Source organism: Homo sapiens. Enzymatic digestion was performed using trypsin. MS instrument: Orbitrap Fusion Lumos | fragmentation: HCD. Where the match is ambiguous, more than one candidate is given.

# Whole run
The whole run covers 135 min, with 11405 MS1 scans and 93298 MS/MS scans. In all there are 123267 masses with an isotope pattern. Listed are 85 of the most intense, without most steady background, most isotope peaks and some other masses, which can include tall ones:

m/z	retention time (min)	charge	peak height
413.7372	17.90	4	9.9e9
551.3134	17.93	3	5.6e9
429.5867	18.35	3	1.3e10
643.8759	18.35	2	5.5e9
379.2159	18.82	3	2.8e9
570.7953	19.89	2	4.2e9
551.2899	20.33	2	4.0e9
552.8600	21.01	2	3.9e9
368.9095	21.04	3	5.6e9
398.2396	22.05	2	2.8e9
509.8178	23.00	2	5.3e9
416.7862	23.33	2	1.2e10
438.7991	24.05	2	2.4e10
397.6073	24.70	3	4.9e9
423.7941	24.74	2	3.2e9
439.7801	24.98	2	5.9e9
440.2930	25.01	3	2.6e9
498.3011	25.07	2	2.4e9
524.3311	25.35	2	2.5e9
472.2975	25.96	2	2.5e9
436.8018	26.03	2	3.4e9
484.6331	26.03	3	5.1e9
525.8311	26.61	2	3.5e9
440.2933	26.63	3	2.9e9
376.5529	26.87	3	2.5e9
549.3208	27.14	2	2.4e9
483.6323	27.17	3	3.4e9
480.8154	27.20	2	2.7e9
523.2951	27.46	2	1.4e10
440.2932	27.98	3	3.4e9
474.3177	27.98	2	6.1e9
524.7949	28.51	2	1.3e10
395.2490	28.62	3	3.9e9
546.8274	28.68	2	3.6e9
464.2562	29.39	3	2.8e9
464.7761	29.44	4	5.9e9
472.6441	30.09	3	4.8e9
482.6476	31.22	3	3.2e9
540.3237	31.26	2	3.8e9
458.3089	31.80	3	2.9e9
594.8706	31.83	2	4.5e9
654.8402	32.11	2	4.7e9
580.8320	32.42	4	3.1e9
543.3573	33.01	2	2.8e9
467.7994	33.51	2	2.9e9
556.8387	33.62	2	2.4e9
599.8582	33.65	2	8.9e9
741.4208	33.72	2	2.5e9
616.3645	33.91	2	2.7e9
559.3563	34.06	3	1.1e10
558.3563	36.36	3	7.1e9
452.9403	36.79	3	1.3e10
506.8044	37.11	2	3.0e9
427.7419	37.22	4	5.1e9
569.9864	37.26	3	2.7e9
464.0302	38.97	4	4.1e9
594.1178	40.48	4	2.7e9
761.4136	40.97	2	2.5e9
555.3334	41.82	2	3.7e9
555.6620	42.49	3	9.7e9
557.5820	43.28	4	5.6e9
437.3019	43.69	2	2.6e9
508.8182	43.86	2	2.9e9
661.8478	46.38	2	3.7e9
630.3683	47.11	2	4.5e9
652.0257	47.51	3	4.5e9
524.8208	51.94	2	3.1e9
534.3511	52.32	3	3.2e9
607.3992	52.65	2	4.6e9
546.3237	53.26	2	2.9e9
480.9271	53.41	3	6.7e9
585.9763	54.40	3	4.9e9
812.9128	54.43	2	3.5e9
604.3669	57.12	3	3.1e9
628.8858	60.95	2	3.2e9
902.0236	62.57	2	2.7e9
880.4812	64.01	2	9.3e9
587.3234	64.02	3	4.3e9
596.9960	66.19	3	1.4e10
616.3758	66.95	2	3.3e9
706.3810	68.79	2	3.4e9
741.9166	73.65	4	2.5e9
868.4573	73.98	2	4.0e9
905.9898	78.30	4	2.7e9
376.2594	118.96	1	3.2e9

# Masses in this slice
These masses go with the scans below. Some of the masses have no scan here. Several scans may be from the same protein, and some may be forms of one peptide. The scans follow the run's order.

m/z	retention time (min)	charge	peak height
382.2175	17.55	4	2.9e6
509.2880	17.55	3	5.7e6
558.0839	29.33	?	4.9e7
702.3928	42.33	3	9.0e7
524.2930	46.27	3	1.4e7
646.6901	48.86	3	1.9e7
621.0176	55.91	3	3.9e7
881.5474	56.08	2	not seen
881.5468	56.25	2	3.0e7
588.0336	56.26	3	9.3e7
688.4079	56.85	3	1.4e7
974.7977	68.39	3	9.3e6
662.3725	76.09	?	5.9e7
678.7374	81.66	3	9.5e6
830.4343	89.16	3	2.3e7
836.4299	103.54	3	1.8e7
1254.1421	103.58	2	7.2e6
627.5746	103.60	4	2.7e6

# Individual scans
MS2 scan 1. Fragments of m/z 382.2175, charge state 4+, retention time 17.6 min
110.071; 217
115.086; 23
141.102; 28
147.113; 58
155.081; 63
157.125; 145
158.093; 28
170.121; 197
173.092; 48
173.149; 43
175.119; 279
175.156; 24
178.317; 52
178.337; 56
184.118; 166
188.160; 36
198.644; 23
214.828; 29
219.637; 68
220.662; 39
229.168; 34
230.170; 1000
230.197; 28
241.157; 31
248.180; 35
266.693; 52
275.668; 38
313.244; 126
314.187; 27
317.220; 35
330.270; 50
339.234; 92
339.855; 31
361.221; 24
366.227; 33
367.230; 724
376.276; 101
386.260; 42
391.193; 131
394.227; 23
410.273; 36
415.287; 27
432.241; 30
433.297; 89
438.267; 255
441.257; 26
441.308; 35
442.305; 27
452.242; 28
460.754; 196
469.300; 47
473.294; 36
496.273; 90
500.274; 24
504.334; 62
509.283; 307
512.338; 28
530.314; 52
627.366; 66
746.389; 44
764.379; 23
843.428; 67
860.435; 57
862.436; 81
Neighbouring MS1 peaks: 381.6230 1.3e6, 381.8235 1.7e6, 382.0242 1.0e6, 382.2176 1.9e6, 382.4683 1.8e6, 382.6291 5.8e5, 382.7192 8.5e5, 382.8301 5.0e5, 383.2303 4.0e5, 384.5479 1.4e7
Proposed peptide: (tmt)-HAAPGK(tmt)DTDR [99%]
Source protein: Triple functional domain protein (TRIO, O75962)
Fragment annotation:
110.071; 217 H immonium
115.086; 23 none
141.102; 28 none
147.113; 58 none
155.081; 63 int PG
157.125; 145 none
158.093; 28 y1-NH3
170.121; 197 none
173.092; 48 none
173.149; 43 none
175.119; 279 y1
175.156; 24 none
178.317; 52 none
178.337; 56 none
184.118; 166 b1^2
188.160; 36 none
198.644; 23 none
214.828; 29 none
219.637; 68 b2^2
220.662; 39 none
229.168; 34 none
230.170; 1000 tag ion
230.197; 28 none
241.157; 31 none
248.180; 35 none
266.693; 52 none
275.668; 38 none
313.244; 126 none
314.187; 27 none
317.220; 35 none
330.270; 50 none
339.234; 92 a1
339.855; 31 y7^3
361.221; 24 none
366.227; 33 none
367.230; 724 b1
376.276; 101 none
386.260; 42 none
391.193; 131 y3
394.227; 23 none
410.273; 36 a2
415.287; 27 int GK(tmt)
432.241; 30 y5^2
433.297; 89 none
438.267; 255 b2
441.257; 26 none
441.308; 35 none
442.305; 27 none
452.242; 28 y6-NH3^2
460.754; 196 y6^2
469.300; 47 none
473.294; 36 int K(tmt)D
496.273; 90 none
500.274; 24 y7-H2O^2
504.334; 62 none
509.283; 307 y7^2
512.338; 28 int PGK(tmt)
530.314; 52 int GK(tmt)D
627.366; 66 int PGK(tmt)D
746.389; 44 none
764.379; 23 none
843.428; 67 none
860.435; 57 none
862.436; 81 none

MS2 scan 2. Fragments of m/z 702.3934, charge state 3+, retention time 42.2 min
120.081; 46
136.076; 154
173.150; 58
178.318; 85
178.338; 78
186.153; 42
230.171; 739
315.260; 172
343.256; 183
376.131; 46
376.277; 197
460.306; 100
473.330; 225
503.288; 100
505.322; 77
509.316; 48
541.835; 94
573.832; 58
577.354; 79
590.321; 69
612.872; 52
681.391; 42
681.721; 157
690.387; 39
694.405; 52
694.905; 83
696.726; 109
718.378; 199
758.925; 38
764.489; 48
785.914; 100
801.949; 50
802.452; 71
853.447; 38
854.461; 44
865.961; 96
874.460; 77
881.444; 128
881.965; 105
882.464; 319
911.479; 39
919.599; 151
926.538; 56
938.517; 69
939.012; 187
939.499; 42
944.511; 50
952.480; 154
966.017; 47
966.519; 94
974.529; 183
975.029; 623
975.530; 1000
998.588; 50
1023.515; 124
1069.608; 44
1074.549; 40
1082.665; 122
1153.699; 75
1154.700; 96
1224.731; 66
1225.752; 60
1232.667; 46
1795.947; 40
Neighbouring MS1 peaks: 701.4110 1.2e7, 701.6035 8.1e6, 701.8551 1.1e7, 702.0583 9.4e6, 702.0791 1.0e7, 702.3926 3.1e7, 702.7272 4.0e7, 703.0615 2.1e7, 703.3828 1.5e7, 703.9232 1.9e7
Proposed peptide: (tmt)-IC(cam)SQYAAYGK(tmt)EK(tmt) [99%]
Source protein: Vitamin D-binding protein (GC, Q3MHN5, Bos taurus), a common contaminant
Fragment annotation:
120.081; 46 none
136.076; 154 Y immonium
173.150; 58 none
178.318; 85 none
178.338; 78 none
186.153; 42 none
230.171; 739 tag ion
315.260; 172 a1
343.256; 183 b1
376.131; 46 int C(cam)SQ
376.277; 197 y1
460.306; 100 y4^2
473.330; 225 none
503.288; 100 b2
505.322; 77 y2
509.316; 48 none
541.835; 94 y5^2
573.832; 58 none
577.354; 79 y6^2
590.321; 69 b3
612.872; 52 y7^2
681.391; 42 none
681.721; 157 none
690.387; 39 a4
694.405; 52 y8^2
694.905; 83 y8^2 M+1
696.726; 109 p-NH3^3
718.378; 199 b4
758.925; 38 none
764.489; 48 none
785.914; 100 none
801.949; 50 y10^2
802.452; 71 y10^2 M+1
853.447; 38 a5
854.461; 44 none
865.961; 96 none
874.460; 77 none
881.444; 128 b5
881.965; 105 y11^2
882.464; 319 none
911.479; 39 none
919.599; 151 y4
926.538; 56 none
938.517; 69 none
939.012; 187 none
939.499; 42 none
944.511; 50 none
952.480; 154 b6
966.017; 47 none
966.519; 94 none
974.529; 183 none
975.029; 623 none
975.530; 1000 none
998.588; 50 none
1023.515; 124 b7
1069.608; 44 none
1074.549; 40 none
1082.665; 122 y5
1153.699; 75 y6
1154.700; 96 y6 M+1
1224.731; 66 y7
1225.752; 60 none
1232.667; 46 none
1795.947; 40 none

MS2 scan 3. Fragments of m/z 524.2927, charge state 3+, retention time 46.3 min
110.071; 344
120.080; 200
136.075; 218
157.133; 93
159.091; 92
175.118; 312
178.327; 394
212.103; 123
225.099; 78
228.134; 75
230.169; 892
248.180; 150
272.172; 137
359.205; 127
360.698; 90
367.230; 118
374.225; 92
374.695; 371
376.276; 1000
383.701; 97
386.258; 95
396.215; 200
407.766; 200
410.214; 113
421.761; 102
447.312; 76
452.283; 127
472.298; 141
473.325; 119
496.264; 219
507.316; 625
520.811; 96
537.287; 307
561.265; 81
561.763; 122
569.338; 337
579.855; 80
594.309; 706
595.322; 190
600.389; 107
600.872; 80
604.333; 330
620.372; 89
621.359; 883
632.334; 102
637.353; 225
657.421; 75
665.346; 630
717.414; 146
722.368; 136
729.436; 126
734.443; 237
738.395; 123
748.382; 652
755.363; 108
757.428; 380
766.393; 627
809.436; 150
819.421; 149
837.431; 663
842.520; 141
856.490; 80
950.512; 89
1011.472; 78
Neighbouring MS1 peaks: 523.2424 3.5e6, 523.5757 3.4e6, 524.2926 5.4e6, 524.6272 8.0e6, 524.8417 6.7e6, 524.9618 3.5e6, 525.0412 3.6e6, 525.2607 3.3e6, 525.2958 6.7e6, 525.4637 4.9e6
Proposed peptide: (tmt)-SGYGATALNMK(tmt) [99%]
Source protein: NAD(P)H oxidoreductase RTN4IP1, mitochondrial (RTN4IP1, Q8WWV3)
Fragment annotation:
110.071; 344 none
120.080; 200 none
136.075; 218 Y immonium
157.133; 93 none
159.091; 92 none
175.118; 312 none
178.327; 394 none
212.103; 123 none
225.099; 78 none
228.134; 75 int LN
230.169; 892 tag ion
248.180; 150 none
272.172; 137 none
359.205; 127 none
360.698; 90 none
367.230; 118 none
374.225; 92 b2
374.695; 371 none
376.276; 1000 y1
383.701; 97 none
386.258; 95 none
396.215; 200 none
407.766; 200 none
410.214; 113 none
421.761; 102 none
447.312; 76 none
452.283; 127 none
472.298; 141 none
473.325; 119 none
496.264; 219 none
507.316; 625 y2
520.811; 96 none
537.287; 307 b3
561.265; 81 none
561.763; 122 none
569.338; 337 none
579.855; 80 none
594.309; 706 b4
595.322; 190 none
600.389; 107 none
600.872; 80 none
604.333; 330 y3-NH3
620.372; 89 none
621.359; 883 y3
632.334; 102 none
637.353; 225 a5
657.421; 75 none
665.346; 630 b5
717.414; 146 y4-NH3
722.368; 136 none
729.436; 126 none
734.443; 237 y4
738.395; 123 a6
748.382; 652 b6-H2O
755.363; 108 none
757.428; 380 none
766.393; 627 b6
809.436; 150 a7
819.421; 149 b7-H2O
837.431; 663 b7
842.520; 141 none
856.490; 80 none
950.512; 89 b8
1011.472; 78 none

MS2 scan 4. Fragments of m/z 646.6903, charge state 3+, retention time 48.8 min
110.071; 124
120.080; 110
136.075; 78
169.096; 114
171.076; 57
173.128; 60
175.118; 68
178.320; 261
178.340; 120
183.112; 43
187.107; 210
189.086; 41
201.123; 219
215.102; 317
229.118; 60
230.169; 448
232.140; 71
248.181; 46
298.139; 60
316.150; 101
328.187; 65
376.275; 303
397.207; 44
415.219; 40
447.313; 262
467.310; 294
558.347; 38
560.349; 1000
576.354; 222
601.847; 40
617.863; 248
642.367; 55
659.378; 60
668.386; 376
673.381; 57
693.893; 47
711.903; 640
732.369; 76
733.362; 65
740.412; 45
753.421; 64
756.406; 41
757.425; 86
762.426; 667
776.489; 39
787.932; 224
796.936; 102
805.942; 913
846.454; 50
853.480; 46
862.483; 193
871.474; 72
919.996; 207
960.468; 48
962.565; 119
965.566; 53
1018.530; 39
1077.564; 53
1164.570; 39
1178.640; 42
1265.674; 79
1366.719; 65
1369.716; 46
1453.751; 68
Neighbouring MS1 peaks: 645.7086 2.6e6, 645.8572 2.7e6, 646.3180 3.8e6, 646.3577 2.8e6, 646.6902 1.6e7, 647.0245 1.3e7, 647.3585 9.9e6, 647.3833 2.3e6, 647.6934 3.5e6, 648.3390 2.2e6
Proposed peptide: VDLSTSTDWK(tmt)EAK(tmt) [99%]
Source protein: ADP-ribose glycohydrolase MACROD1 (MACROD1, Q9BQ69)
Fragment annotation:
110.071; 124 none
120.080; 110 none
136.075; 78 none
169.096; 114 none
171.076; 57 int ST-H2O
173.128; 60 int LS-CO
175.118; 68 none
178.320; 261 none
178.340; 120 none
183.112; 43 int LS-H2O
187.107; 210 a2
189.086; 41 int ST
201.123; 219 int LS
215.102; 317 b2
229.118; 60 int DL
230.169; 448 tag ion
232.140; 71 none
248.181; 46 none
298.139; 60 int DLS-H2O
316.150; 101 int DLS
328.187; 65 b3
376.275; 303 y1
397.207; 44 b4-H2O
415.219; 40 b4
447.313; 262 y2
467.310; 294 y4^2
558.347; 38 y3-H2O
560.349; 1000 y5^2
576.354; 222 y3
601.847; 40 none
617.863; 248 y6^2
642.367; 55 none
659.378; 60 y7-H2O^2
668.386; 376 y7^2
673.381; 57 none
693.893; 47 none
711.903; 640 y8^2
732.369; 76 none
733.362; 65 none
740.412; 45 none
753.421; 64 y9-H2O^2
756.406; 41 none
757.425; 86 none
762.426; 667 y9^2
776.489; 39 none
787.932; 224 none
796.936; 102 y10-H2O^2
805.942; 913 y10^2
846.454; 50 none
853.480; 46 y11-H2O^2
862.483; 193 y11^2
871.474; 72 none
919.996; 207 y12^2
960.468; 48 none
962.565; 119 none
965.566; 53 none
1018.530; 39 none
1077.564; 53 none
1164.570; 39 none
1178.640; 42 none
1265.674; 79 none
1366.719; 65 none
1369.716; 46 none
1453.751; 68 none

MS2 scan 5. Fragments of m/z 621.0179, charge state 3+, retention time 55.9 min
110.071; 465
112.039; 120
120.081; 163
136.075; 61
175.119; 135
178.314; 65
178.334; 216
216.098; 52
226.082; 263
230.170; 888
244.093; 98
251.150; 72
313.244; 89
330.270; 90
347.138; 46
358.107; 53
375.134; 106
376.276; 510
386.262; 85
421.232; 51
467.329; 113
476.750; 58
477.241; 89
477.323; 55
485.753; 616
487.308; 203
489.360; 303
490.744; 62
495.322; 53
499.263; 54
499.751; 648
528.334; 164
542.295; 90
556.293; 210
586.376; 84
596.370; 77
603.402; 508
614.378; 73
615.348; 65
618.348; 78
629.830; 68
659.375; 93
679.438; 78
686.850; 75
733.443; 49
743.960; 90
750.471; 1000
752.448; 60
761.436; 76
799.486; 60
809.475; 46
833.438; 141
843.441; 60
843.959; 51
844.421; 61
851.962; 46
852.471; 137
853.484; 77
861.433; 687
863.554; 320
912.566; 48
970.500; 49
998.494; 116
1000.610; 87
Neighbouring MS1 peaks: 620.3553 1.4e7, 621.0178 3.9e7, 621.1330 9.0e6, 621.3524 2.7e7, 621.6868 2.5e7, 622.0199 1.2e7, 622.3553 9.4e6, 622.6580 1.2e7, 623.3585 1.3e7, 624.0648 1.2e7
Proposed peptide: (ac)-SNMEK(tmt)HLFNLK(tmt) [99%]
Source protein: Charged multivesicular body protein 1b (CHMP1B, Q7LBR1)
Fragment annotation:
110.071; 465 H immonium
112.039; 120 none
120.081; 163 F immonium
136.075; 61 none
175.119; 135 none
178.314; 65 none
178.334; 216 none
216.098; 52 a2
226.082; 263 b2-H2O
230.170; 888 tag ion
244.093; 98 b2
251.150; 72 int HL
313.244; 89 none
330.270; 90 none
347.138; 46 a3
358.107; 53 b3-NH3
375.134; 106 b3
376.276; 510 y1
386.262; 85 none
421.232; 51 none
467.329; 113 int K(tmt)H-CO
476.750; 58 none
477.241; 89 none
477.323; 55 none
485.753; 616 none
487.308; 203 int EK(tmt)
489.360; 303 y2
490.744; 62 b6-H2O^2
495.322; 53 int K(tmt)H
499.263; 54 none
499.751; 648 b6^2
528.334; 164 none
542.295; 90 none
556.293; 210 b7^2
586.376; 84 y3-NH3
596.370; 77 none
603.402; 508 y3
614.378; 73 none
615.348; 65 p-NH3^3
618.348; 78 int MEK(tmt)
629.830; 68 b8^2
659.375; 93 none
679.438; 78 y7^2
686.850; 75 b9^2
733.443; 49 y4-NH3
743.960; 90 y8^2
750.471; 1000 y4
752.448; 60 none
761.436; 76 none
799.486; 60 none
809.475; 46 y9^2
833.438; 141 a5
843.441; 60 none
843.959; 51 none
844.421; 61 none
851.962; 46 none
852.471; 137 none
853.484; 77 none
861.433; 687 b5
863.554; 320 y5
912.566; 48 none
970.500; 49 a6
998.494; 116 b6
1000.610; 87 y6

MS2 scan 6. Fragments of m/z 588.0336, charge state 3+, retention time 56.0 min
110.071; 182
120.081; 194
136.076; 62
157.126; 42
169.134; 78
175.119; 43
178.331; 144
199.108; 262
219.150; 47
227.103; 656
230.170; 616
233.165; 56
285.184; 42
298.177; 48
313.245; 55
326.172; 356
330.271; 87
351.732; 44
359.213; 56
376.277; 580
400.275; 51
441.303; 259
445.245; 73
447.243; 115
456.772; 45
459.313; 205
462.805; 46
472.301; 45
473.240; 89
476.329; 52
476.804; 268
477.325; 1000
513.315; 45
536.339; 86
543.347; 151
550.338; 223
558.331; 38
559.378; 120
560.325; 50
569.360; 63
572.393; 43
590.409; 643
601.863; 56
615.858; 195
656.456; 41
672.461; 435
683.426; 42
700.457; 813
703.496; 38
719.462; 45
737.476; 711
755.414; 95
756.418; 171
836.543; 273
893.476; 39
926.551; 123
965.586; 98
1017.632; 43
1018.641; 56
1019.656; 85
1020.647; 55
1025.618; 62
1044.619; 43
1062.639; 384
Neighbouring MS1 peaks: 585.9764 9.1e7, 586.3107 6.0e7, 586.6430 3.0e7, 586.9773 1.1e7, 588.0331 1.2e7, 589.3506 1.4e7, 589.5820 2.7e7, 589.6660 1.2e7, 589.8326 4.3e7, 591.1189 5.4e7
Proposed peptide: K(tmt)TQIPEVFLTK(tmt) [50%]; or (tmt)-KTQIPEVFLTK(tmt) [45%]
Source protein: Vitamin D-binding protein (GC, Q3MHN5, Bos taurus), a common contaminant
Fragment annotation, assuming the first:
110.071; 182 none
120.081; 194 F immonium
136.076; 62 none
157.126; 42 none
169.134; 78 none
175.119; 43 none
178.331; 144 none
199.108; 262 int PE-CO
219.150; 47 none
227.103; 656 int PE
230.170; 616 tag ion
233.165; 56 none
285.184; 42 b3-H2O^2
298.177; 48 none
313.245; 55 none
326.172; 356 int PEV
330.271; 87 a1
351.732; 44 none
359.213; 56 none
376.277; 580 y1
400.275; 51 none
441.303; 259 b2-H2O
445.245; 73 none
447.243; 115 none
456.772; 45 none
459.313; 205 b2
462.805; 46 none
472.301; 45 none
473.240; 89 int PEVF
476.329; 52 none
476.804; 268 none
477.325; 1000 y2
513.315; 45 b7^2
536.339; 86 none
543.347; 151 none
550.338; 223 none
558.331; 38 none
559.378; 120 a3
560.325; 50 none
569.360; 63 b3-H2O
572.393; 43 y3-H2O
590.409; 643 y3
601.863; 56 none
615.858; 195 none
656.456; 41 none
672.461; 435 a4
683.426; 42 b4-NH3
700.457; 813 b4
703.496; 38 none
719.462; 45 y4-H2O
737.476; 711 y4
755.414; 95 none
756.418; 171 none
836.543; 273 y5
893.476; 39 none
926.551; 123 b6
965.586; 98 y6
1017.632; 43 none
1018.641; 56 none
1019.656; 85 none
1020.647; 55 none
1025.618; 62 b7
1044.619; 43 none
1062.639; 384 y7

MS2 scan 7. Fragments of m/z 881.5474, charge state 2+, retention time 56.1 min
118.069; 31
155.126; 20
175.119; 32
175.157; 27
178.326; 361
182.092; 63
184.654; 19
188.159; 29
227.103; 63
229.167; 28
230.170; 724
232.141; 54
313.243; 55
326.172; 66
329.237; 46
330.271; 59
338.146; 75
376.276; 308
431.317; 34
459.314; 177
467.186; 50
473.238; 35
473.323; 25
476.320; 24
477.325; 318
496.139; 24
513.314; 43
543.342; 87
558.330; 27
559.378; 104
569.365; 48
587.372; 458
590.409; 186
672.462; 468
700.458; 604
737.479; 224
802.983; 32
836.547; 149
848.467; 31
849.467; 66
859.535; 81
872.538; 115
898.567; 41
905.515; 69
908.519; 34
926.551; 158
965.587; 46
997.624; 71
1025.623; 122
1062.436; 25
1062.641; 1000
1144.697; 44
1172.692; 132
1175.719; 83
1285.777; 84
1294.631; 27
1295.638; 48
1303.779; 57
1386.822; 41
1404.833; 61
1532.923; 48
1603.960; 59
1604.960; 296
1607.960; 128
Proposed peptide: K(tmt)TQIPEVFLTK(tmt) [98%]
Source protein: Vitamin D-binding protein (GC, Q3MHN5, Bos taurus), a common contaminant
Fragment annotation:
118.069; 31 none
155.126; 20 none
175.119; 32 none
175.157; 27 none
178.326; 361 none
182.092; 63 none
184.654; 19 none
188.159; 29 none
227.103; 63 int PE
229.167; 28 none
230.170; 724 tag ion
232.141; 54 none
313.243; 55 none
326.172; 66 int PEV
329.237; 46 none
330.271; 59 a1
338.146; 75 none
376.276; 308 y1
431.317; 34 a2
459.314; 177 b2
467.186; 50 none
473.238; 35 int PEVF
473.323; 25 none
476.320; 24 none
477.325; 318 y2
496.139; 24 none
513.314; 43 b7^2
543.342; 87 none
558.330; 27 none
559.378; 104 a3
569.365; 48 b3-H2O
587.372; 458 b3
590.409; 186 y3
672.462; 468 a4
700.458; 604 b4
737.479; 224 y4
802.983; 32 none
836.547; 149 y5
848.467; 31 none
849.467; 66 none
859.535; 81 none
872.538; 115 p-H2O^2
898.567; 41 none
905.515; 69 none
908.519; 34 none
926.551; 158 b6
965.587; 46 y6
997.624; 71 a7
1025.623; 122 b7
1062.436; 25 none
1062.641; 1000 y7
1144.697; 44 a8
1172.692; 132 b8
1175.719; 83 y8
1285.777; 84 b9
1294.631; 27 none
1295.638; 48 none
1303.779; 57 y9
1386.822; 41 b10
1404.833; 61 y10
1532.923; 48 none
1603.960; 59 none
1604.960; 296 none
1607.960; 128 none

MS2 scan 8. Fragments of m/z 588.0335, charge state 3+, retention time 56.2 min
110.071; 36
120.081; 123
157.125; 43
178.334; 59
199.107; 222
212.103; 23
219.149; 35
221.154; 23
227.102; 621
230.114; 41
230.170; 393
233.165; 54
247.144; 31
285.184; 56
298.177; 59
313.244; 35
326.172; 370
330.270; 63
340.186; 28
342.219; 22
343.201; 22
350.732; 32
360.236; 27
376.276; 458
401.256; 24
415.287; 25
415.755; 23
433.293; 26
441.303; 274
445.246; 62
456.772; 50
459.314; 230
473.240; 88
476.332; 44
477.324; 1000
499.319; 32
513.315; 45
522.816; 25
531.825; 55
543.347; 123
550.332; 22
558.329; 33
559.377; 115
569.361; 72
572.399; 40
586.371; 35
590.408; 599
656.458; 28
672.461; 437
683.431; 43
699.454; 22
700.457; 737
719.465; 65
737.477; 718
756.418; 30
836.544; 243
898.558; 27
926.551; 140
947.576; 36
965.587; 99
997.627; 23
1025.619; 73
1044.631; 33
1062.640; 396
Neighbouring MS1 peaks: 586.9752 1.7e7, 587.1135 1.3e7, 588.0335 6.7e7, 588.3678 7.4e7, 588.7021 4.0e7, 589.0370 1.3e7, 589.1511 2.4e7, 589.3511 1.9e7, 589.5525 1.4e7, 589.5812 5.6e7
Same neutral mass as scan 7, at another charge and at about the same time. Shared peaks include that scan's b7^2, y1, y2, y3, y4, y5, y6 and y7.
Proposed peptide: K(tmt)TQIPEVFLTK(tmt) [70%]; or (tmt)-KTQIPEVFLTK(tmt) [25%]
Source protein: Vitamin D-binding protein (GC, Q3MHN5, Bos taurus), a common contaminant
Fragment annotation, assuming the first:
110.071; 36 none
120.081; 123 F immonium
157.125; 43 none
178.334; 59 none
199.107; 222 int PE-CO
212.103; 23 int TQ-H2O
219.149; 35 int VF-CO
221.154; 23 b2-H2O^2
227.102; 621 int PE
230.114; 41 int TQ
230.170; 393 tag ion
233.165; 54 none
247.144; 31 int VF
285.184; 56 b3-H2O^2
298.177; 59 none
313.244; 35 none
326.172; 370 int PEV
330.270; 63 a1
340.186; 28 int IPE
342.219; 22 b4-NH3^2
343.201; 22 int TQI
350.732; 32 b4^2
360.236; 27 y4-H2O^2
376.276; 458 y1
401.256; 24 none
415.287; 25 none
415.755; 23 none
433.293; 26 none
441.303; 274 b2-H2O
445.246; 62 none
456.772; 50 none
459.314; 230 b2
473.240; 88 int PEVF
476.332; 44 none
477.324; 1000 y2
499.319; 32 none
513.315; 45 b7^2
522.816; 25 y7-H2O^2
531.825; 55 y7^2
543.347; 123 none
550.332; 22 none
558.329; 33 none
559.377; 115 a3
569.361; 72 b3-H2O
572.399; 40 y3-H2O
586.371; 35 none
590.408; 599 y3
656.458; 28 none
672.461; 437 a4
683.431; 43 b4-NH3
699.454; 22 none
700.457; 737 b4
719.465; 65 y4-H2O
737.477; 718 y4
756.418; 30 none
836.544; 243 y5
898.558; 27 a6
926.551; 140 b6
947.576; 36 y6-H2O
965.587; 99 y6
997.627; 23 a7
1025.619; 73 b7
1044.631; 33 y7-H2O
1062.640; 396 y7

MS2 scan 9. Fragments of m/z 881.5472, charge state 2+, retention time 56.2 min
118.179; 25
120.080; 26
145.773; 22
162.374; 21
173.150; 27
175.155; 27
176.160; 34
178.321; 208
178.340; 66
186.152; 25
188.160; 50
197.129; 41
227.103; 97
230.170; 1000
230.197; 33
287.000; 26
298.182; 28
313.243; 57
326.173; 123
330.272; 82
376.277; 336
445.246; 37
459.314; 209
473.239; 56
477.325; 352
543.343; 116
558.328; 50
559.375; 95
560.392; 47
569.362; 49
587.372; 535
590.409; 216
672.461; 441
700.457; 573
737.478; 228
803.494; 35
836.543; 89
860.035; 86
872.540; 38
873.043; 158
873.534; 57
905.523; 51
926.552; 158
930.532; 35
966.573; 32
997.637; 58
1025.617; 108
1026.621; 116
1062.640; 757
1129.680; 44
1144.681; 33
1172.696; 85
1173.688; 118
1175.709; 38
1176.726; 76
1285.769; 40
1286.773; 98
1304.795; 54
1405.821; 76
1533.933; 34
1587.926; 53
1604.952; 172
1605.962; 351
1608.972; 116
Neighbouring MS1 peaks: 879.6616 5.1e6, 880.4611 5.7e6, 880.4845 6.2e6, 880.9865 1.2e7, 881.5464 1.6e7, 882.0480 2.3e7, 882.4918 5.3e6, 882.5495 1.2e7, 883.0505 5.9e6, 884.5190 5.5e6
Same precursor as scan 7 and at about the same time. Shared peaks include that scan's b8, b9, y1, y2, y3, y4, y5 and y7.
Proposed peptide: K(tmt)TQIPEVFLTK(tmt) [98%]
Source protein: Vitamin D-binding protein (GC, Q3MHN5, Bos taurus), a common contaminant
Fragment annotation:
118.179; 25 none
120.080; 26 F immonium
145.773; 22 none
162.374; 21 none
173.150; 27 none
175.155; 27 none
176.160; 34 none
178.321; 208 none
178.340; 66 none
186.152; 25 none
188.160; 50 none
197.129; 41 none
227.103; 97 int PE
230.170; 1000 tag ion
230.197; 33 none
287.000; 26 none
298.182; 28 none
313.243; 57 none
326.173; 123 int PEV
330.272; 82 a1
376.277; 336 y1
445.246; 37 none
459.314; 209 b2
473.239; 56 int PEVF
477.325; 352 y2
543.343; 116 none
558.328; 50 none
559.375; 95 a3
560.392; 47 none
569.362; 49 b3-H2O
587.372; 535 b3
590.409; 216 y3
672.461; 441 a4
700.457; 573 b4
737.478; 228 y4
803.494; 35 none
836.543; 89 y5
860.035; 86 none
872.540; 38 p-H2O^2
873.043; 158 p-NH3^2
873.534; 57 none
905.523; 51 none
926.552; 158 b6
930.532; 35 none
966.573; 32 none
997.637; 58 none
1025.617; 108 b7
1026.621; 116 b7 M+1
1062.640; 757 y7
1129.680; 44 none
1144.681; 33 none
1172.696; 85 b8
1173.688; 118 none
1175.709; 38 none
1176.726; 76 none
1285.769; 40 b9
1286.773; 98 none
1304.795; 54 none
1405.821; 76 none
1533.933; 34 none
1587.926; 53 none
1604.952; 172 none
1605.962; 351 none
1608.972; 116 none

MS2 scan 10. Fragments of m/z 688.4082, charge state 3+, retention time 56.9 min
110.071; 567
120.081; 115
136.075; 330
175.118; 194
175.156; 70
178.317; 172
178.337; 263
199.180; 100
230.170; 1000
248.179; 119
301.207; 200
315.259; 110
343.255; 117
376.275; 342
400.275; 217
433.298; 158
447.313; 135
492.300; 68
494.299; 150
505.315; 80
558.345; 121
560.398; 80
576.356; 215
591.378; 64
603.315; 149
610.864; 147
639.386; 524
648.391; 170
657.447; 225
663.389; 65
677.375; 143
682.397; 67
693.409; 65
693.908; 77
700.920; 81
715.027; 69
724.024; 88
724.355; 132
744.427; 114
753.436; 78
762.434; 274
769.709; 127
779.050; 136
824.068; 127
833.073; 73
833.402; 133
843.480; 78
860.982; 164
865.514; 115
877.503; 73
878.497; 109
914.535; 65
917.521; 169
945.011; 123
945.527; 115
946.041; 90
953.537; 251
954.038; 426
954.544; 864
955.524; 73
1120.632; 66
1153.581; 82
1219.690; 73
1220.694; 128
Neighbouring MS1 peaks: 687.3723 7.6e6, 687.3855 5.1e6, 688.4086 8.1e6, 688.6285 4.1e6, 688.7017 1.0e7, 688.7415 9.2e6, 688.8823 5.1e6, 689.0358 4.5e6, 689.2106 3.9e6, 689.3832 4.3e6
Proposed peptide: (tmt)-INTWVAEK(tmt)TEGK(tmt) [99%]
Source protein: Serpin B6 (SERPINB6, P35237)
Fragment annotation:
110.071; 567 none
120.081; 115 none
136.075; 330 none
175.118; 194 none
175.156; 70 none
178.317; 172 none
178.337; 263 none
199.180; 100 none
230.170; 1000 tag ion
248.179; 119 none
301.207; 200 none
315.259; 110 a1
343.255; 117 b1
376.275; 342 y1
400.275; 217 none
433.298; 158 y2
447.313; 135 none
492.300; 68 none
494.299; 150 none
505.315; 80 none
558.345; 121 b3
560.398; 80 none
576.356; 215 none
591.378; 64 none
603.315; 149 none
610.864; 147 y7^2
639.386; 524 none
648.391; 170 none
657.447; 225 none
663.389; 65 y4
677.375; 143 none
682.397; 67 p-H2O^3
693.409; 65 none
693.908; 77 none
700.920; 81 b8^2
715.027; 69 none
724.024; 88 none
724.355; 132 none
744.427; 114 b4
753.436; 78 y9^2
762.434; 274 none
769.709; 127 none
779.050; 136 none
824.068; 127 none
833.073; 73 none
833.402; 133 none
843.480; 78 none
860.982; 164 y11^2
865.514; 115 none
877.503; 73 none
878.497; 109 none
914.535; 65 b6
917.521; 169 none
945.011; 123 none
945.527; 115 none
946.041; 90 none
953.537; 251 none
954.038; 426 none
954.544; 864 none
955.524; 73 none
1120.632; 66 none
1153.581; 82 none
1219.690; 73 none
1220.694; 128 none

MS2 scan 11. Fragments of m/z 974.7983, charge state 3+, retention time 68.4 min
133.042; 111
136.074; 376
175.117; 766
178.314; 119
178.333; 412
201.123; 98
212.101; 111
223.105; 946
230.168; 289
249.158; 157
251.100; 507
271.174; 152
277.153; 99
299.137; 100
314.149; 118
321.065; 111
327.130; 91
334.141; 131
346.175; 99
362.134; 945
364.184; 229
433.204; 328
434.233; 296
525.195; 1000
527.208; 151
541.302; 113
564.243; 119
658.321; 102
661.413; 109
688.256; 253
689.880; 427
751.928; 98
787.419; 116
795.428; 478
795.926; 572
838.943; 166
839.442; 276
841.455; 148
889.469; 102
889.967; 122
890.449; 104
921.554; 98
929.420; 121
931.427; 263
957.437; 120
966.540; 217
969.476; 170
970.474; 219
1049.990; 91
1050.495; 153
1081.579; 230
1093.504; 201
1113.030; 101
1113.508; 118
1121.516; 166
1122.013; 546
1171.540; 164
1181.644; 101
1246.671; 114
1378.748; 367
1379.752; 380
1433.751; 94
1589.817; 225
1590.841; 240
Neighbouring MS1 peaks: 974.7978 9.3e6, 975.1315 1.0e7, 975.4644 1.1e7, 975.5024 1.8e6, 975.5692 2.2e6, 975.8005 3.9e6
Proposed peptide: SYLSMVGSC(cam)C(cam)TSPNPTVC(cam)FLK(tmt)ER [99%]
Source protein: Vitamin D-binding protein (GC, Q3MHN5, Bos taurus), a common contaminant
Fragment annotation:
133.042; 111 C(cam) immonium
136.074; 376 Y immonium
175.117; 766 y1
178.314; 119 none
178.333; 412 none
201.123; 98 none
212.101; 111 none
223.105; 946 a2
230.168; 289 tag ion
249.158; 157 none
251.100; 507 b2
271.174; 152 none
277.153; 99 none
299.137; 100 none
314.149; 118 none
321.065; 111 none
327.130; 91 none
334.141; 131 none
346.175; 99 b3-H2O
362.134; 945 none
364.184; 229 b3
433.204; 328 b4-H2O
434.233; 296 none
525.195; 1000 none
527.208; 151 none
541.302; 113 y6^2
564.243; 119 b5-H2O
658.321; 102 none
661.413; 109 y3
688.256; 253 none
689.880; 427 y9^2
751.928; 98 none
787.419; 116 none
795.428; 478 y11^2
795.926; 572 y11^2 M+1
838.943; 166 y12^2
839.442; 276 y12^2 M+1
841.455; 148 none
889.469; 102 y13^2
889.967; 122 y13^2 M+1
890.449; 104 none
921.554; 98 y5
929.420; 121 none
931.427; 263 none
957.437; 120 none
966.540; 217 none
969.476; 170 y14^2
970.474; 219 none
1049.990; 91 none
1050.495; 153 none
1081.579; 230 y6
1093.504; 201 none
1113.030; 101 none
1113.508; 118 none
1121.516; 166 y17^2
1122.013; 546 none
1171.540; 164 none
1181.644; 101 none
1246.671; 114 none
1378.748; 367 y9
1379.752; 380 y9 M+1
1433.751; 94 none
1589.817; 225 none
1590.841; 240 none

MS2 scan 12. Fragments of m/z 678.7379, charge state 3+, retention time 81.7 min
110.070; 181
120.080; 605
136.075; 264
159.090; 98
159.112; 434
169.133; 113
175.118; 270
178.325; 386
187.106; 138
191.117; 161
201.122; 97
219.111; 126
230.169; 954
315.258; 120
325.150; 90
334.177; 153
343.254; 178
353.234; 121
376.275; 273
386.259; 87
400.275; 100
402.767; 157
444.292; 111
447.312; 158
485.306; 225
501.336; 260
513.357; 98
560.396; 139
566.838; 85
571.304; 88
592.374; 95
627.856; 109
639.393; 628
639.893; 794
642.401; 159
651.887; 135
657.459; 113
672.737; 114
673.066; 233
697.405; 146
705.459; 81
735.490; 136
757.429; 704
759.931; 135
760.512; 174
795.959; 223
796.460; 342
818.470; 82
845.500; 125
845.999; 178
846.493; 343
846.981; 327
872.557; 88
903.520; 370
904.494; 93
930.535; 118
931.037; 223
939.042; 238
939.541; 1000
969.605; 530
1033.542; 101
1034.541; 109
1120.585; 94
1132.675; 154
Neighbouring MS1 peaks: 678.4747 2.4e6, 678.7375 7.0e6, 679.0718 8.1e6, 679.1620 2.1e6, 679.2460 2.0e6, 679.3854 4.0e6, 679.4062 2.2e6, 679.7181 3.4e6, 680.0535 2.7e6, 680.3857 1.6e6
Proposed peptide: (tmt)-LGLEDFESLK(tmt)VIGR [99%]
Source protein: Serine/threonine-protein kinase 38 (STK38, Q15208)
Fragment annotation:
110.070; 181 none
120.080; 605 F immonium
136.075; 264 none
159.090; 98 none
159.112; 434 none
169.133; 113 none
175.118; 270 y1
178.325; 386 none
187.106; 138 none
191.117; 161 none
201.122; 97 none
219.111; 126 none
230.169; 954 tag ion
315.258; 120 a1
325.150; 90 none
334.177; 153 none
343.254; 178 b1
353.234; 121 none
376.275; 273 none
386.259; 87 none
400.275; 100 b2
402.767; 157 none
444.292; 111 y4
447.312; 158 none
485.306; 225 none
501.336; 260 y7^2
513.357; 98 b3
560.396; 139 none
566.838; 85 none
571.304; 88 none
592.374; 95 none
627.856; 109 none
639.393; 628 y9^2
639.893; 794 y9^2 M+1
642.401; 159 b4
651.887; 135 none
657.459; 113 none
672.737; 114 p-H2O^3
673.066; 233 p-NH3^3
697.405; 146 none
705.459; 81 none
735.490; 136 none
757.429; 704 b5
759.931; 135 none
760.512; 174 none
795.959; 223 b10^2
796.460; 342 b10^2 M+1
818.470; 82 none
845.500; 125 b11^2
845.999; 178 b11^2 M+1
846.493; 343 b11^2 M+2
846.981; 327 none
872.557; 88 none
903.520; 370 none
904.494; 93 b6
930.535; 118 b13^2
931.037; 223 b13^2 M+1
939.042; 238 none
939.541; 1000 none
969.605; 530 none
1033.542; 101 b7
1034.541; 109 b7 M+1
1120.585; 94 b8
1132.675; 154 none

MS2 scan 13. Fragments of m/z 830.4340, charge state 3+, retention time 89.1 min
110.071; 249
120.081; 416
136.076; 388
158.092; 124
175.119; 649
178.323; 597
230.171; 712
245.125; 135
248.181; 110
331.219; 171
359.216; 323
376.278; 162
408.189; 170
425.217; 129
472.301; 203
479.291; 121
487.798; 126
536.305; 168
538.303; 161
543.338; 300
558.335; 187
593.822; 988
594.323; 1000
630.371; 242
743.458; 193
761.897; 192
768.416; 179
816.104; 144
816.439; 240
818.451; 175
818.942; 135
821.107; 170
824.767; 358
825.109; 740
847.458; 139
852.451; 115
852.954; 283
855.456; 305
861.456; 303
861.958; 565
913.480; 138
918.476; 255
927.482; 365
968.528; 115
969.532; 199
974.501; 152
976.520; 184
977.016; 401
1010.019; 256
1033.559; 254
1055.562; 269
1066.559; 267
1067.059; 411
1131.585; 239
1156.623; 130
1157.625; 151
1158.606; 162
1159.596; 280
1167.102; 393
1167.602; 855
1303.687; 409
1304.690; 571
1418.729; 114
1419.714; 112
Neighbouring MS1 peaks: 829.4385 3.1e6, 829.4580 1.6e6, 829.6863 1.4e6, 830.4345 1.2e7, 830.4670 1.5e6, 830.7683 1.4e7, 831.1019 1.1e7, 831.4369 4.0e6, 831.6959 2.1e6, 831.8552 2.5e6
Proposed peptide: (tmt)-DLASLGREDFTSLSMVLYSR [99%]
Source protein: Vitamin D-binding protein (GC, Q3MHN5, Bos taurus), a common contaminant
Fragment annotation:
110.071; 249 none
120.081; 416 F immonium
136.076; 388 Y immonium
158.092; 124 y1-NH3
175.119; 649 y1
178.323; 597 none
230.171; 712 tag ion
245.125; 135 y2-NH3
248.181; 110 none
331.219; 171 none
359.216; 323 none
376.278; 162 none
408.189; 170 y3-NH3
425.217; 129 y3
472.301; 203 none
479.291; 121 none
487.798; 126 none
536.305; 168 b8^2
538.303; 161 y4
543.338; 300 none
558.335; 187 none
593.822; 988 b9^2
594.323; 1000 b9^2 M+1
630.371; 242 none
743.458; 193 none
761.897; 192 none
768.416; 179 y6
816.104; 144 none
816.439; 240 none
818.451; 175 none
818.942; 135 none
821.107; 170 none
824.767; 358 p-NH3^3
825.109; 740 p-NH3^3 M+1
847.458; 139 none
852.451; 115 b14-H2O^2
852.954; 283 b14-NH3^2
855.456; 305 y7
861.456; 303 b14^2
861.958; 565 b14^2 M+1
913.480; 138 none
918.476; 255 b15-NH3^2
927.482; 365 none
968.528; 115 y8
969.532; 199 none
974.501; 152 none
976.520; 184 b16^2
977.016; 401 b16^2 M+1
1010.019; 256 none
1033.559; 254 none
1055.562; 269 y9
1066.559; 267 none
1067.059; 411 none
1131.585; 239 none
1156.623; 130 y10
1157.625; 151 y10 M+1
1158.606; 162 none
1159.596; 280 none
1167.102; 393 none
1167.602; 855 none
1303.687; 409 y11
1304.690; 571 y11 M+1
1418.729; 114 y12
1419.714; 112 none

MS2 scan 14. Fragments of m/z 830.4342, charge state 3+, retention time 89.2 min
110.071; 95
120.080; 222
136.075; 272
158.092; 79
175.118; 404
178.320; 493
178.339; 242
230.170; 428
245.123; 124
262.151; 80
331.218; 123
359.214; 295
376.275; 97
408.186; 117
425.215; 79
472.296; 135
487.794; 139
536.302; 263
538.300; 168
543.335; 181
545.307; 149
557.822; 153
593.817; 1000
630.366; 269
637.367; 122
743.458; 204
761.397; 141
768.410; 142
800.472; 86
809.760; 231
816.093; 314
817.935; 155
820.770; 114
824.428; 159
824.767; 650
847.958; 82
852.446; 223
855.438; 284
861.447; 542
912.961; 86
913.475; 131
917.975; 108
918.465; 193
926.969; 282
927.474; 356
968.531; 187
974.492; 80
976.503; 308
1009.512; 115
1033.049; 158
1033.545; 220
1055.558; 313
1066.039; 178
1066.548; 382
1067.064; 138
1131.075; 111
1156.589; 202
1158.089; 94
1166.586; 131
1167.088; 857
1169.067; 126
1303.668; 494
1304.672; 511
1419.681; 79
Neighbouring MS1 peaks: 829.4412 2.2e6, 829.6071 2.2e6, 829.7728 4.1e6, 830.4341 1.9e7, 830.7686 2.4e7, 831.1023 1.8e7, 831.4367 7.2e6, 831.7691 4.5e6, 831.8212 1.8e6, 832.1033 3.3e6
Same precursor as scan 13 and at about the same time. Shared peaks include scan 13's y1, y3, y4, y6, y7, y8, y9 and y11.
Proposed peptide: (tmt)-DLASLGREDFTSLSMVLYSR [98%]
Source protein: Vitamin D-binding protein (GC, Q3MHN5, Bos taurus), a common contaminant
Fragment annotation:
110.071; 95 none
120.080; 222 F immonium
136.075; 272 Y immonium
158.092; 79 y1-NH3
175.118; 404 y1
178.320; 493 none
178.339; 242 none
230.170; 428 tag ion
245.123; 124 y2-NH3
262.151; 80 y2
331.218; 123 none
359.214; 295 none
376.275; 97 none
408.186; 117 y3-NH3
425.215; 79 y3
472.296; 135 none
487.794; 139 none
536.302; 263 b8^2
538.300; 168 y4
543.335; 181 none
545.307; 149 none
557.822; 153 none
593.817; 1000 b9^2
630.366; 269 none
637.367; 122 y5
743.458; 204 none
761.397; 141 b12^2
768.410; 142 y6
800.472; 86 none
809.760; 231 none
816.093; 314 none
817.935; 155 b13^2
820.770; 114 none
824.428; 159 p-H2O^3
824.767; 650 p-NH3^3
847.958; 82 none
852.446; 223 b14-H2O^2
855.438; 284 y7
861.447; 542 b14^2
912.961; 86 none
913.475; 131 none
917.975; 108 b15-H2O^2
918.465; 193 b15-NH3^2
926.969; 282 b15^2
927.474; 356 b15^2 M+1
968.531; 187 y8
974.492; 80 none
976.503; 308 b16^2
1009.512; 115 none
1033.049; 158 b17^2
1033.545; 220 b17^2 M+1
1055.558; 313 y9
1066.039; 178 none
1066.548; 382 none
1067.064; 138 none
1131.075; 111 none
1156.589; 202 y10
1158.089; 94 b19^2
1166.586; 131 none
1167.088; 857 none
1169.067; 126 none
1303.668; 494 y11
1304.672; 511 y11 M+1
1419.681; 79 none

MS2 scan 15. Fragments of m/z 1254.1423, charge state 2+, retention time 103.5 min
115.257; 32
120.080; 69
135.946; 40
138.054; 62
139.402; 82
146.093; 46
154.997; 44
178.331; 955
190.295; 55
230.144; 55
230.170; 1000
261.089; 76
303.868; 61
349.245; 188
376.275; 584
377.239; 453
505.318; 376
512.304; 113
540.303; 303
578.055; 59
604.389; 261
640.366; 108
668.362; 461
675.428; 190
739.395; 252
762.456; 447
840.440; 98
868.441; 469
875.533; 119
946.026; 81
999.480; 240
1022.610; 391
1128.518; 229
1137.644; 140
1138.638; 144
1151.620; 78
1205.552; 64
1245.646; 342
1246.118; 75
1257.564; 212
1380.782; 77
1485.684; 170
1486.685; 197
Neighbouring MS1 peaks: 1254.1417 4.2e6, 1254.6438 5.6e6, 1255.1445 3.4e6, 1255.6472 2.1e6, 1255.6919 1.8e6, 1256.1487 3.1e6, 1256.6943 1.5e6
Proposed peptide: (tmt)-FYQAEMEELDFISAVEK(tmt) [99%]
Source protein: Serpin B6 (SERPINB6, P35237)
Fragment annotation:
115.257; 32 none
120.080; 69 F immonium
135.946; 40 none
138.054; 62 none
139.402; 82 none
146.093; 46 none
154.997; 44 none
178.331; 955 none
190.295; 55 none
230.144; 55 none
230.170; 1000 tag ion
261.089; 76 int EM
303.868; 61 none
349.245; 188 a1
376.275; 584 y1
377.239; 453 b1
505.318; 376 y2
512.304; 113 a2
540.303; 303 b2
578.055; 59 none
604.389; 261 y3
640.366; 108 a3
668.362; 461 b3
675.428; 190 y4
739.395; 252 b4
762.456; 447 y5
840.440; 98 a5
868.441; 469 b5
875.533; 119 y6
946.026; 81 none
999.480; 240 b6
1022.610; 391 y7
1128.518; 229 b7
1137.644; 140 y8
1138.638; 144 y8 M+1
1151.620; 78 none
1205.552; 64 none
1245.646; 342 none
1246.118; 75 none
1257.564; 212 b8
1380.782; 77 none
1485.684; 170 b10
1486.685; 197 b10 M+1

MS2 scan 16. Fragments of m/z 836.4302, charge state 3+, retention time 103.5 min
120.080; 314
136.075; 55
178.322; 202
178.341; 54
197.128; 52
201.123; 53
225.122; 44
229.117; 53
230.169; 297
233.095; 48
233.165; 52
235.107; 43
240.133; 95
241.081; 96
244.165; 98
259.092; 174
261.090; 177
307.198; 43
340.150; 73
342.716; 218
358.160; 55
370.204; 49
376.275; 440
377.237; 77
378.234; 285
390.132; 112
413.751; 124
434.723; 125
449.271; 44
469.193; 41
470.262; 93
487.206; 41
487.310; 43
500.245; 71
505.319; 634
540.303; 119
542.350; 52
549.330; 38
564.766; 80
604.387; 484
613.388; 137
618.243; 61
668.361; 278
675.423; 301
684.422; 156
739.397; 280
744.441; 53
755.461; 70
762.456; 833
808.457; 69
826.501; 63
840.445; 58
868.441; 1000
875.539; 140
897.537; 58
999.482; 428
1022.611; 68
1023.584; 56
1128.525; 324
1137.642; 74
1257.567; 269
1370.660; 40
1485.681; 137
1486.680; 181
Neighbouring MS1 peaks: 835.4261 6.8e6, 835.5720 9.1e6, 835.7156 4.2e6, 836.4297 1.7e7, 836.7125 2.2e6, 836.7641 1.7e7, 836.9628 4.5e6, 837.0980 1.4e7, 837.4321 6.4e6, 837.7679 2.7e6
Same neutral mass as scan 15, in a different charge state and at about the same time. Shared peaks include that scan's y1, y2, y3, y4, y5, y6, y7 and y8.
Proposed peptide: (tmt)-FYQAEMEELDFISAVEK(tmt) [99%]
Source protein: Serpin B6 (SERPINB6, P35237)
Fragment annotation:
120.080; 314 F immonium
136.075; 55 Y immonium
178.322; 202 none
178.341; 54 none
197.128; 52 none
201.123; 53 int IS
225.122; 44 none
229.117; 53 int LD
230.169; 297 tag ion
233.095; 48 int EM-CO
233.165; 52 none
235.107; 43 none
240.133; 95 none
241.081; 96 int EE-H2O
244.165; 98 none
259.092; 174 int EE
261.090; 177 int EM
307.198; 43 none
340.150; 73 int ELD-H2O
342.716; 218 none
358.160; 55 int ELD
370.204; 49 none
376.275; 440 y1
377.237; 77 b1
378.234; 285 none
390.132; 112 int EME
413.751; 124 none
434.723; 125 none
449.271; 44 none
469.193; 41 none
470.262; 93 none
487.206; 41 int EELD
487.310; 43 y2-H2O
500.245; 71 none
505.319; 634 y2
540.303; 119 b2
542.350; 52 none
549.330; 38 none
564.766; 80 none
604.387; 484 y3
613.388; 137 none
618.243; 61 none
668.361; 278 b3
675.423; 301 y4
684.422; 156 none
739.397; 280 b4
744.441; 53 y5-H2O
755.461; 70 none
762.456; 833 y5
808.457; 69 none
826.501; 63 none
840.445; 58 a5
868.441; 1000 b5
875.539; 140 y6
897.537; 58 none
999.482; 428 b6
1022.611; 68 y7
1023.584; 56 none
1128.525; 324 b7
1137.642; 74 y8
1257.567; 269 b8
1370.660; 40 b9
1485.681; 137 b10
1486.680; 181 b10 M+1

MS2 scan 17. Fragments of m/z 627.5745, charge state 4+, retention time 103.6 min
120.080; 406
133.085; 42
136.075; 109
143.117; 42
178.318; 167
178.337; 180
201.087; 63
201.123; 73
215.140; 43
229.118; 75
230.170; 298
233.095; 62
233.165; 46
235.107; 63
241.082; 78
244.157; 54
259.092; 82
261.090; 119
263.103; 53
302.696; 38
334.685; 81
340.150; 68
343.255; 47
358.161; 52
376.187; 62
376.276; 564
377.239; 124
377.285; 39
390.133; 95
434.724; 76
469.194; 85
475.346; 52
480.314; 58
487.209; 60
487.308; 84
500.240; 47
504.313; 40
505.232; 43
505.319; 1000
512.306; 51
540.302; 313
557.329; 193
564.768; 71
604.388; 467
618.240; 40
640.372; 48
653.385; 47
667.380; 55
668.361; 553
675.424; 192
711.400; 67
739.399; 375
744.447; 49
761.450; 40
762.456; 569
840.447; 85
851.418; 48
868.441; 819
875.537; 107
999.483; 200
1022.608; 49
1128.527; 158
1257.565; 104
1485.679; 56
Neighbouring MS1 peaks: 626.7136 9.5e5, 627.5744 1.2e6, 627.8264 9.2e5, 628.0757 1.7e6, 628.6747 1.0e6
The same neutral mass as scan 16, in a different charge state and at about the same time. Shared peaks include that scan's b10, y1, y2, y3, y4, y5, y6 and y7.
Proposed peptide: (tmt)-FYQAEMEELDFISAVEK(tmt) [99%]
Source protein: Serpin B6 (SERPINB6, P35237)
Fragment annotation:
120.080; 406 F immonium
133.085; 42 none
136.075; 109 Y immonium
143.117; 42 none
178.318; 167 none
178.337; 180 none
201.087; 63 int AE
201.123; 73 int IS
215.140; 43 none
229.118; 75 int LD
230.170; 298 tag ion
233.095; 62 int EM-CO
233.165; 46 none
235.107; 63 int DF-CO
241.082; 78 int EE-H2O
244.157; 54 y2-H2O^2
259.092; 82 int EE
261.090; 119 int EM
263.103; 53 int DF
302.696; 38 y3^2
334.685; 81 none
340.150; 68 int ELD-H2O
343.255; 47 none
358.161; 52 int ELD
376.187; 62 int LDF
376.276; 564 y1
377.239; 124 b1
377.285; 39 none
390.133; 95 int EME
434.724; 76 none
469.194; 85 none
475.346; 52 none
480.314; 58 none
487.209; 60 none
487.308; 84 y2-H2O
500.240; 47 none
504.313; 40 none
505.232; 43 int ELDF
505.319; 1000 y2
512.306; 51 a2
540.302; 313 b2
557.329; 193 none
564.768; 71 none
604.388; 467 y3
618.240; 40 none
640.372; 48 a3
653.385; 47 none
667.380; 55 none
668.361; 553 b3
675.424; 192 y4
711.400; 67 a4
739.399; 375 b4
744.447; 49 y5-H2O
761.450; 40 none
762.456; 569 y5
840.447; 85 a5
851.418; 48 b5-NH3
868.441; 819 b5
875.537; 107 y6
999.483; 200 b6
1022.608; 49 y7
1128.527; 158 b7
1257.565; 104 b8
1485.679; 56 b10

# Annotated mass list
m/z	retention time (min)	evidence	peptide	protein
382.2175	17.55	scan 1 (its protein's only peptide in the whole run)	(tmt)-HAAPGK(tmt)DTDR	TRIO (rests on one peptide)
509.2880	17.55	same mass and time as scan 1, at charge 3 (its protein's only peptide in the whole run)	(tmt)-HAAPGK(tmt)DTDR	TRIO (rests on one peptide)
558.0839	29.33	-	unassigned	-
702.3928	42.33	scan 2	(tmt)-IC(cam)SQYAAYGK(tmt)EK(tmt)	GC of Bos taurus, a contaminant
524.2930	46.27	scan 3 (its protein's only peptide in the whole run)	(tmt)-SGYGATALNMK(tmt)	RTN4IP1 (rests on one peptide)
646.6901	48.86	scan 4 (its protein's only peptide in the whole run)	VDLSTSTDWK(tmt)EAK(tmt)	MACROD1 (rests on one peptide)
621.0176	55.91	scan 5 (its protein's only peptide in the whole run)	(ac)-SNMEK(tmt)HLFNLK(tmt)	CHMP1B (rests on one peptide)
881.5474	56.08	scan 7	K(tmt)TQIPEVFLTK(tmt)	GC of Bos taurus, a contaminant
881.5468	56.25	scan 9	K(tmt)TQIPEVFLTK(tmt)	GC of Bos taurus, a contaminant
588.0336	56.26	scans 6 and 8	K(tmt)TQIPEVFLTK(tmt) (site uncertain)	GC of Bos taurus, a contaminant
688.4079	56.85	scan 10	(tmt)-INTWVAEK(tmt)TEGK(tmt)	SERPINB6
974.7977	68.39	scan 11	SYLSMVGSC(cam)C(cam)TSPNPTVC(cam)FLK(tmt)ER	GC of Bos taurus, a contaminant
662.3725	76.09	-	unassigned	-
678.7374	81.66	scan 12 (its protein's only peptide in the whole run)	(tmt)-LGLEDFESLK(tmt)VIGR	STK38 (rests on one peptide)
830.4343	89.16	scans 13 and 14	(tmt)-DLASLGREDFTSLSMVLYSR	GC of Bos taurus, a contaminant
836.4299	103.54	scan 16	(tmt)-FYQAEMEELDFISAVEK(tmt)	SERPINB6
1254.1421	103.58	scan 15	(tmt)-FYQAEMEELDFISAVEK(tmt)	SERPINB6
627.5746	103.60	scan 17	(tmt)-FYQAEMEELDFISAVEK(tmt)	SERPINB6

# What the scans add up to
- Scans 2, 6, 7, 8, 9, 11, 13 and 14: 4 peptides of Vitamin D-binding protein (GC, Q3MHN5, Bos taurus), a common contaminant. These scans cover residues 31-50, 181-203, 219-230 and 352-362 of its 474 residues.
- Scans 10, 15, 16 and 17: 2 peptides of Serpin B6 (SERPINB6, P35237). These scans cover residues 113-129 and 134-145 of its 376 residues.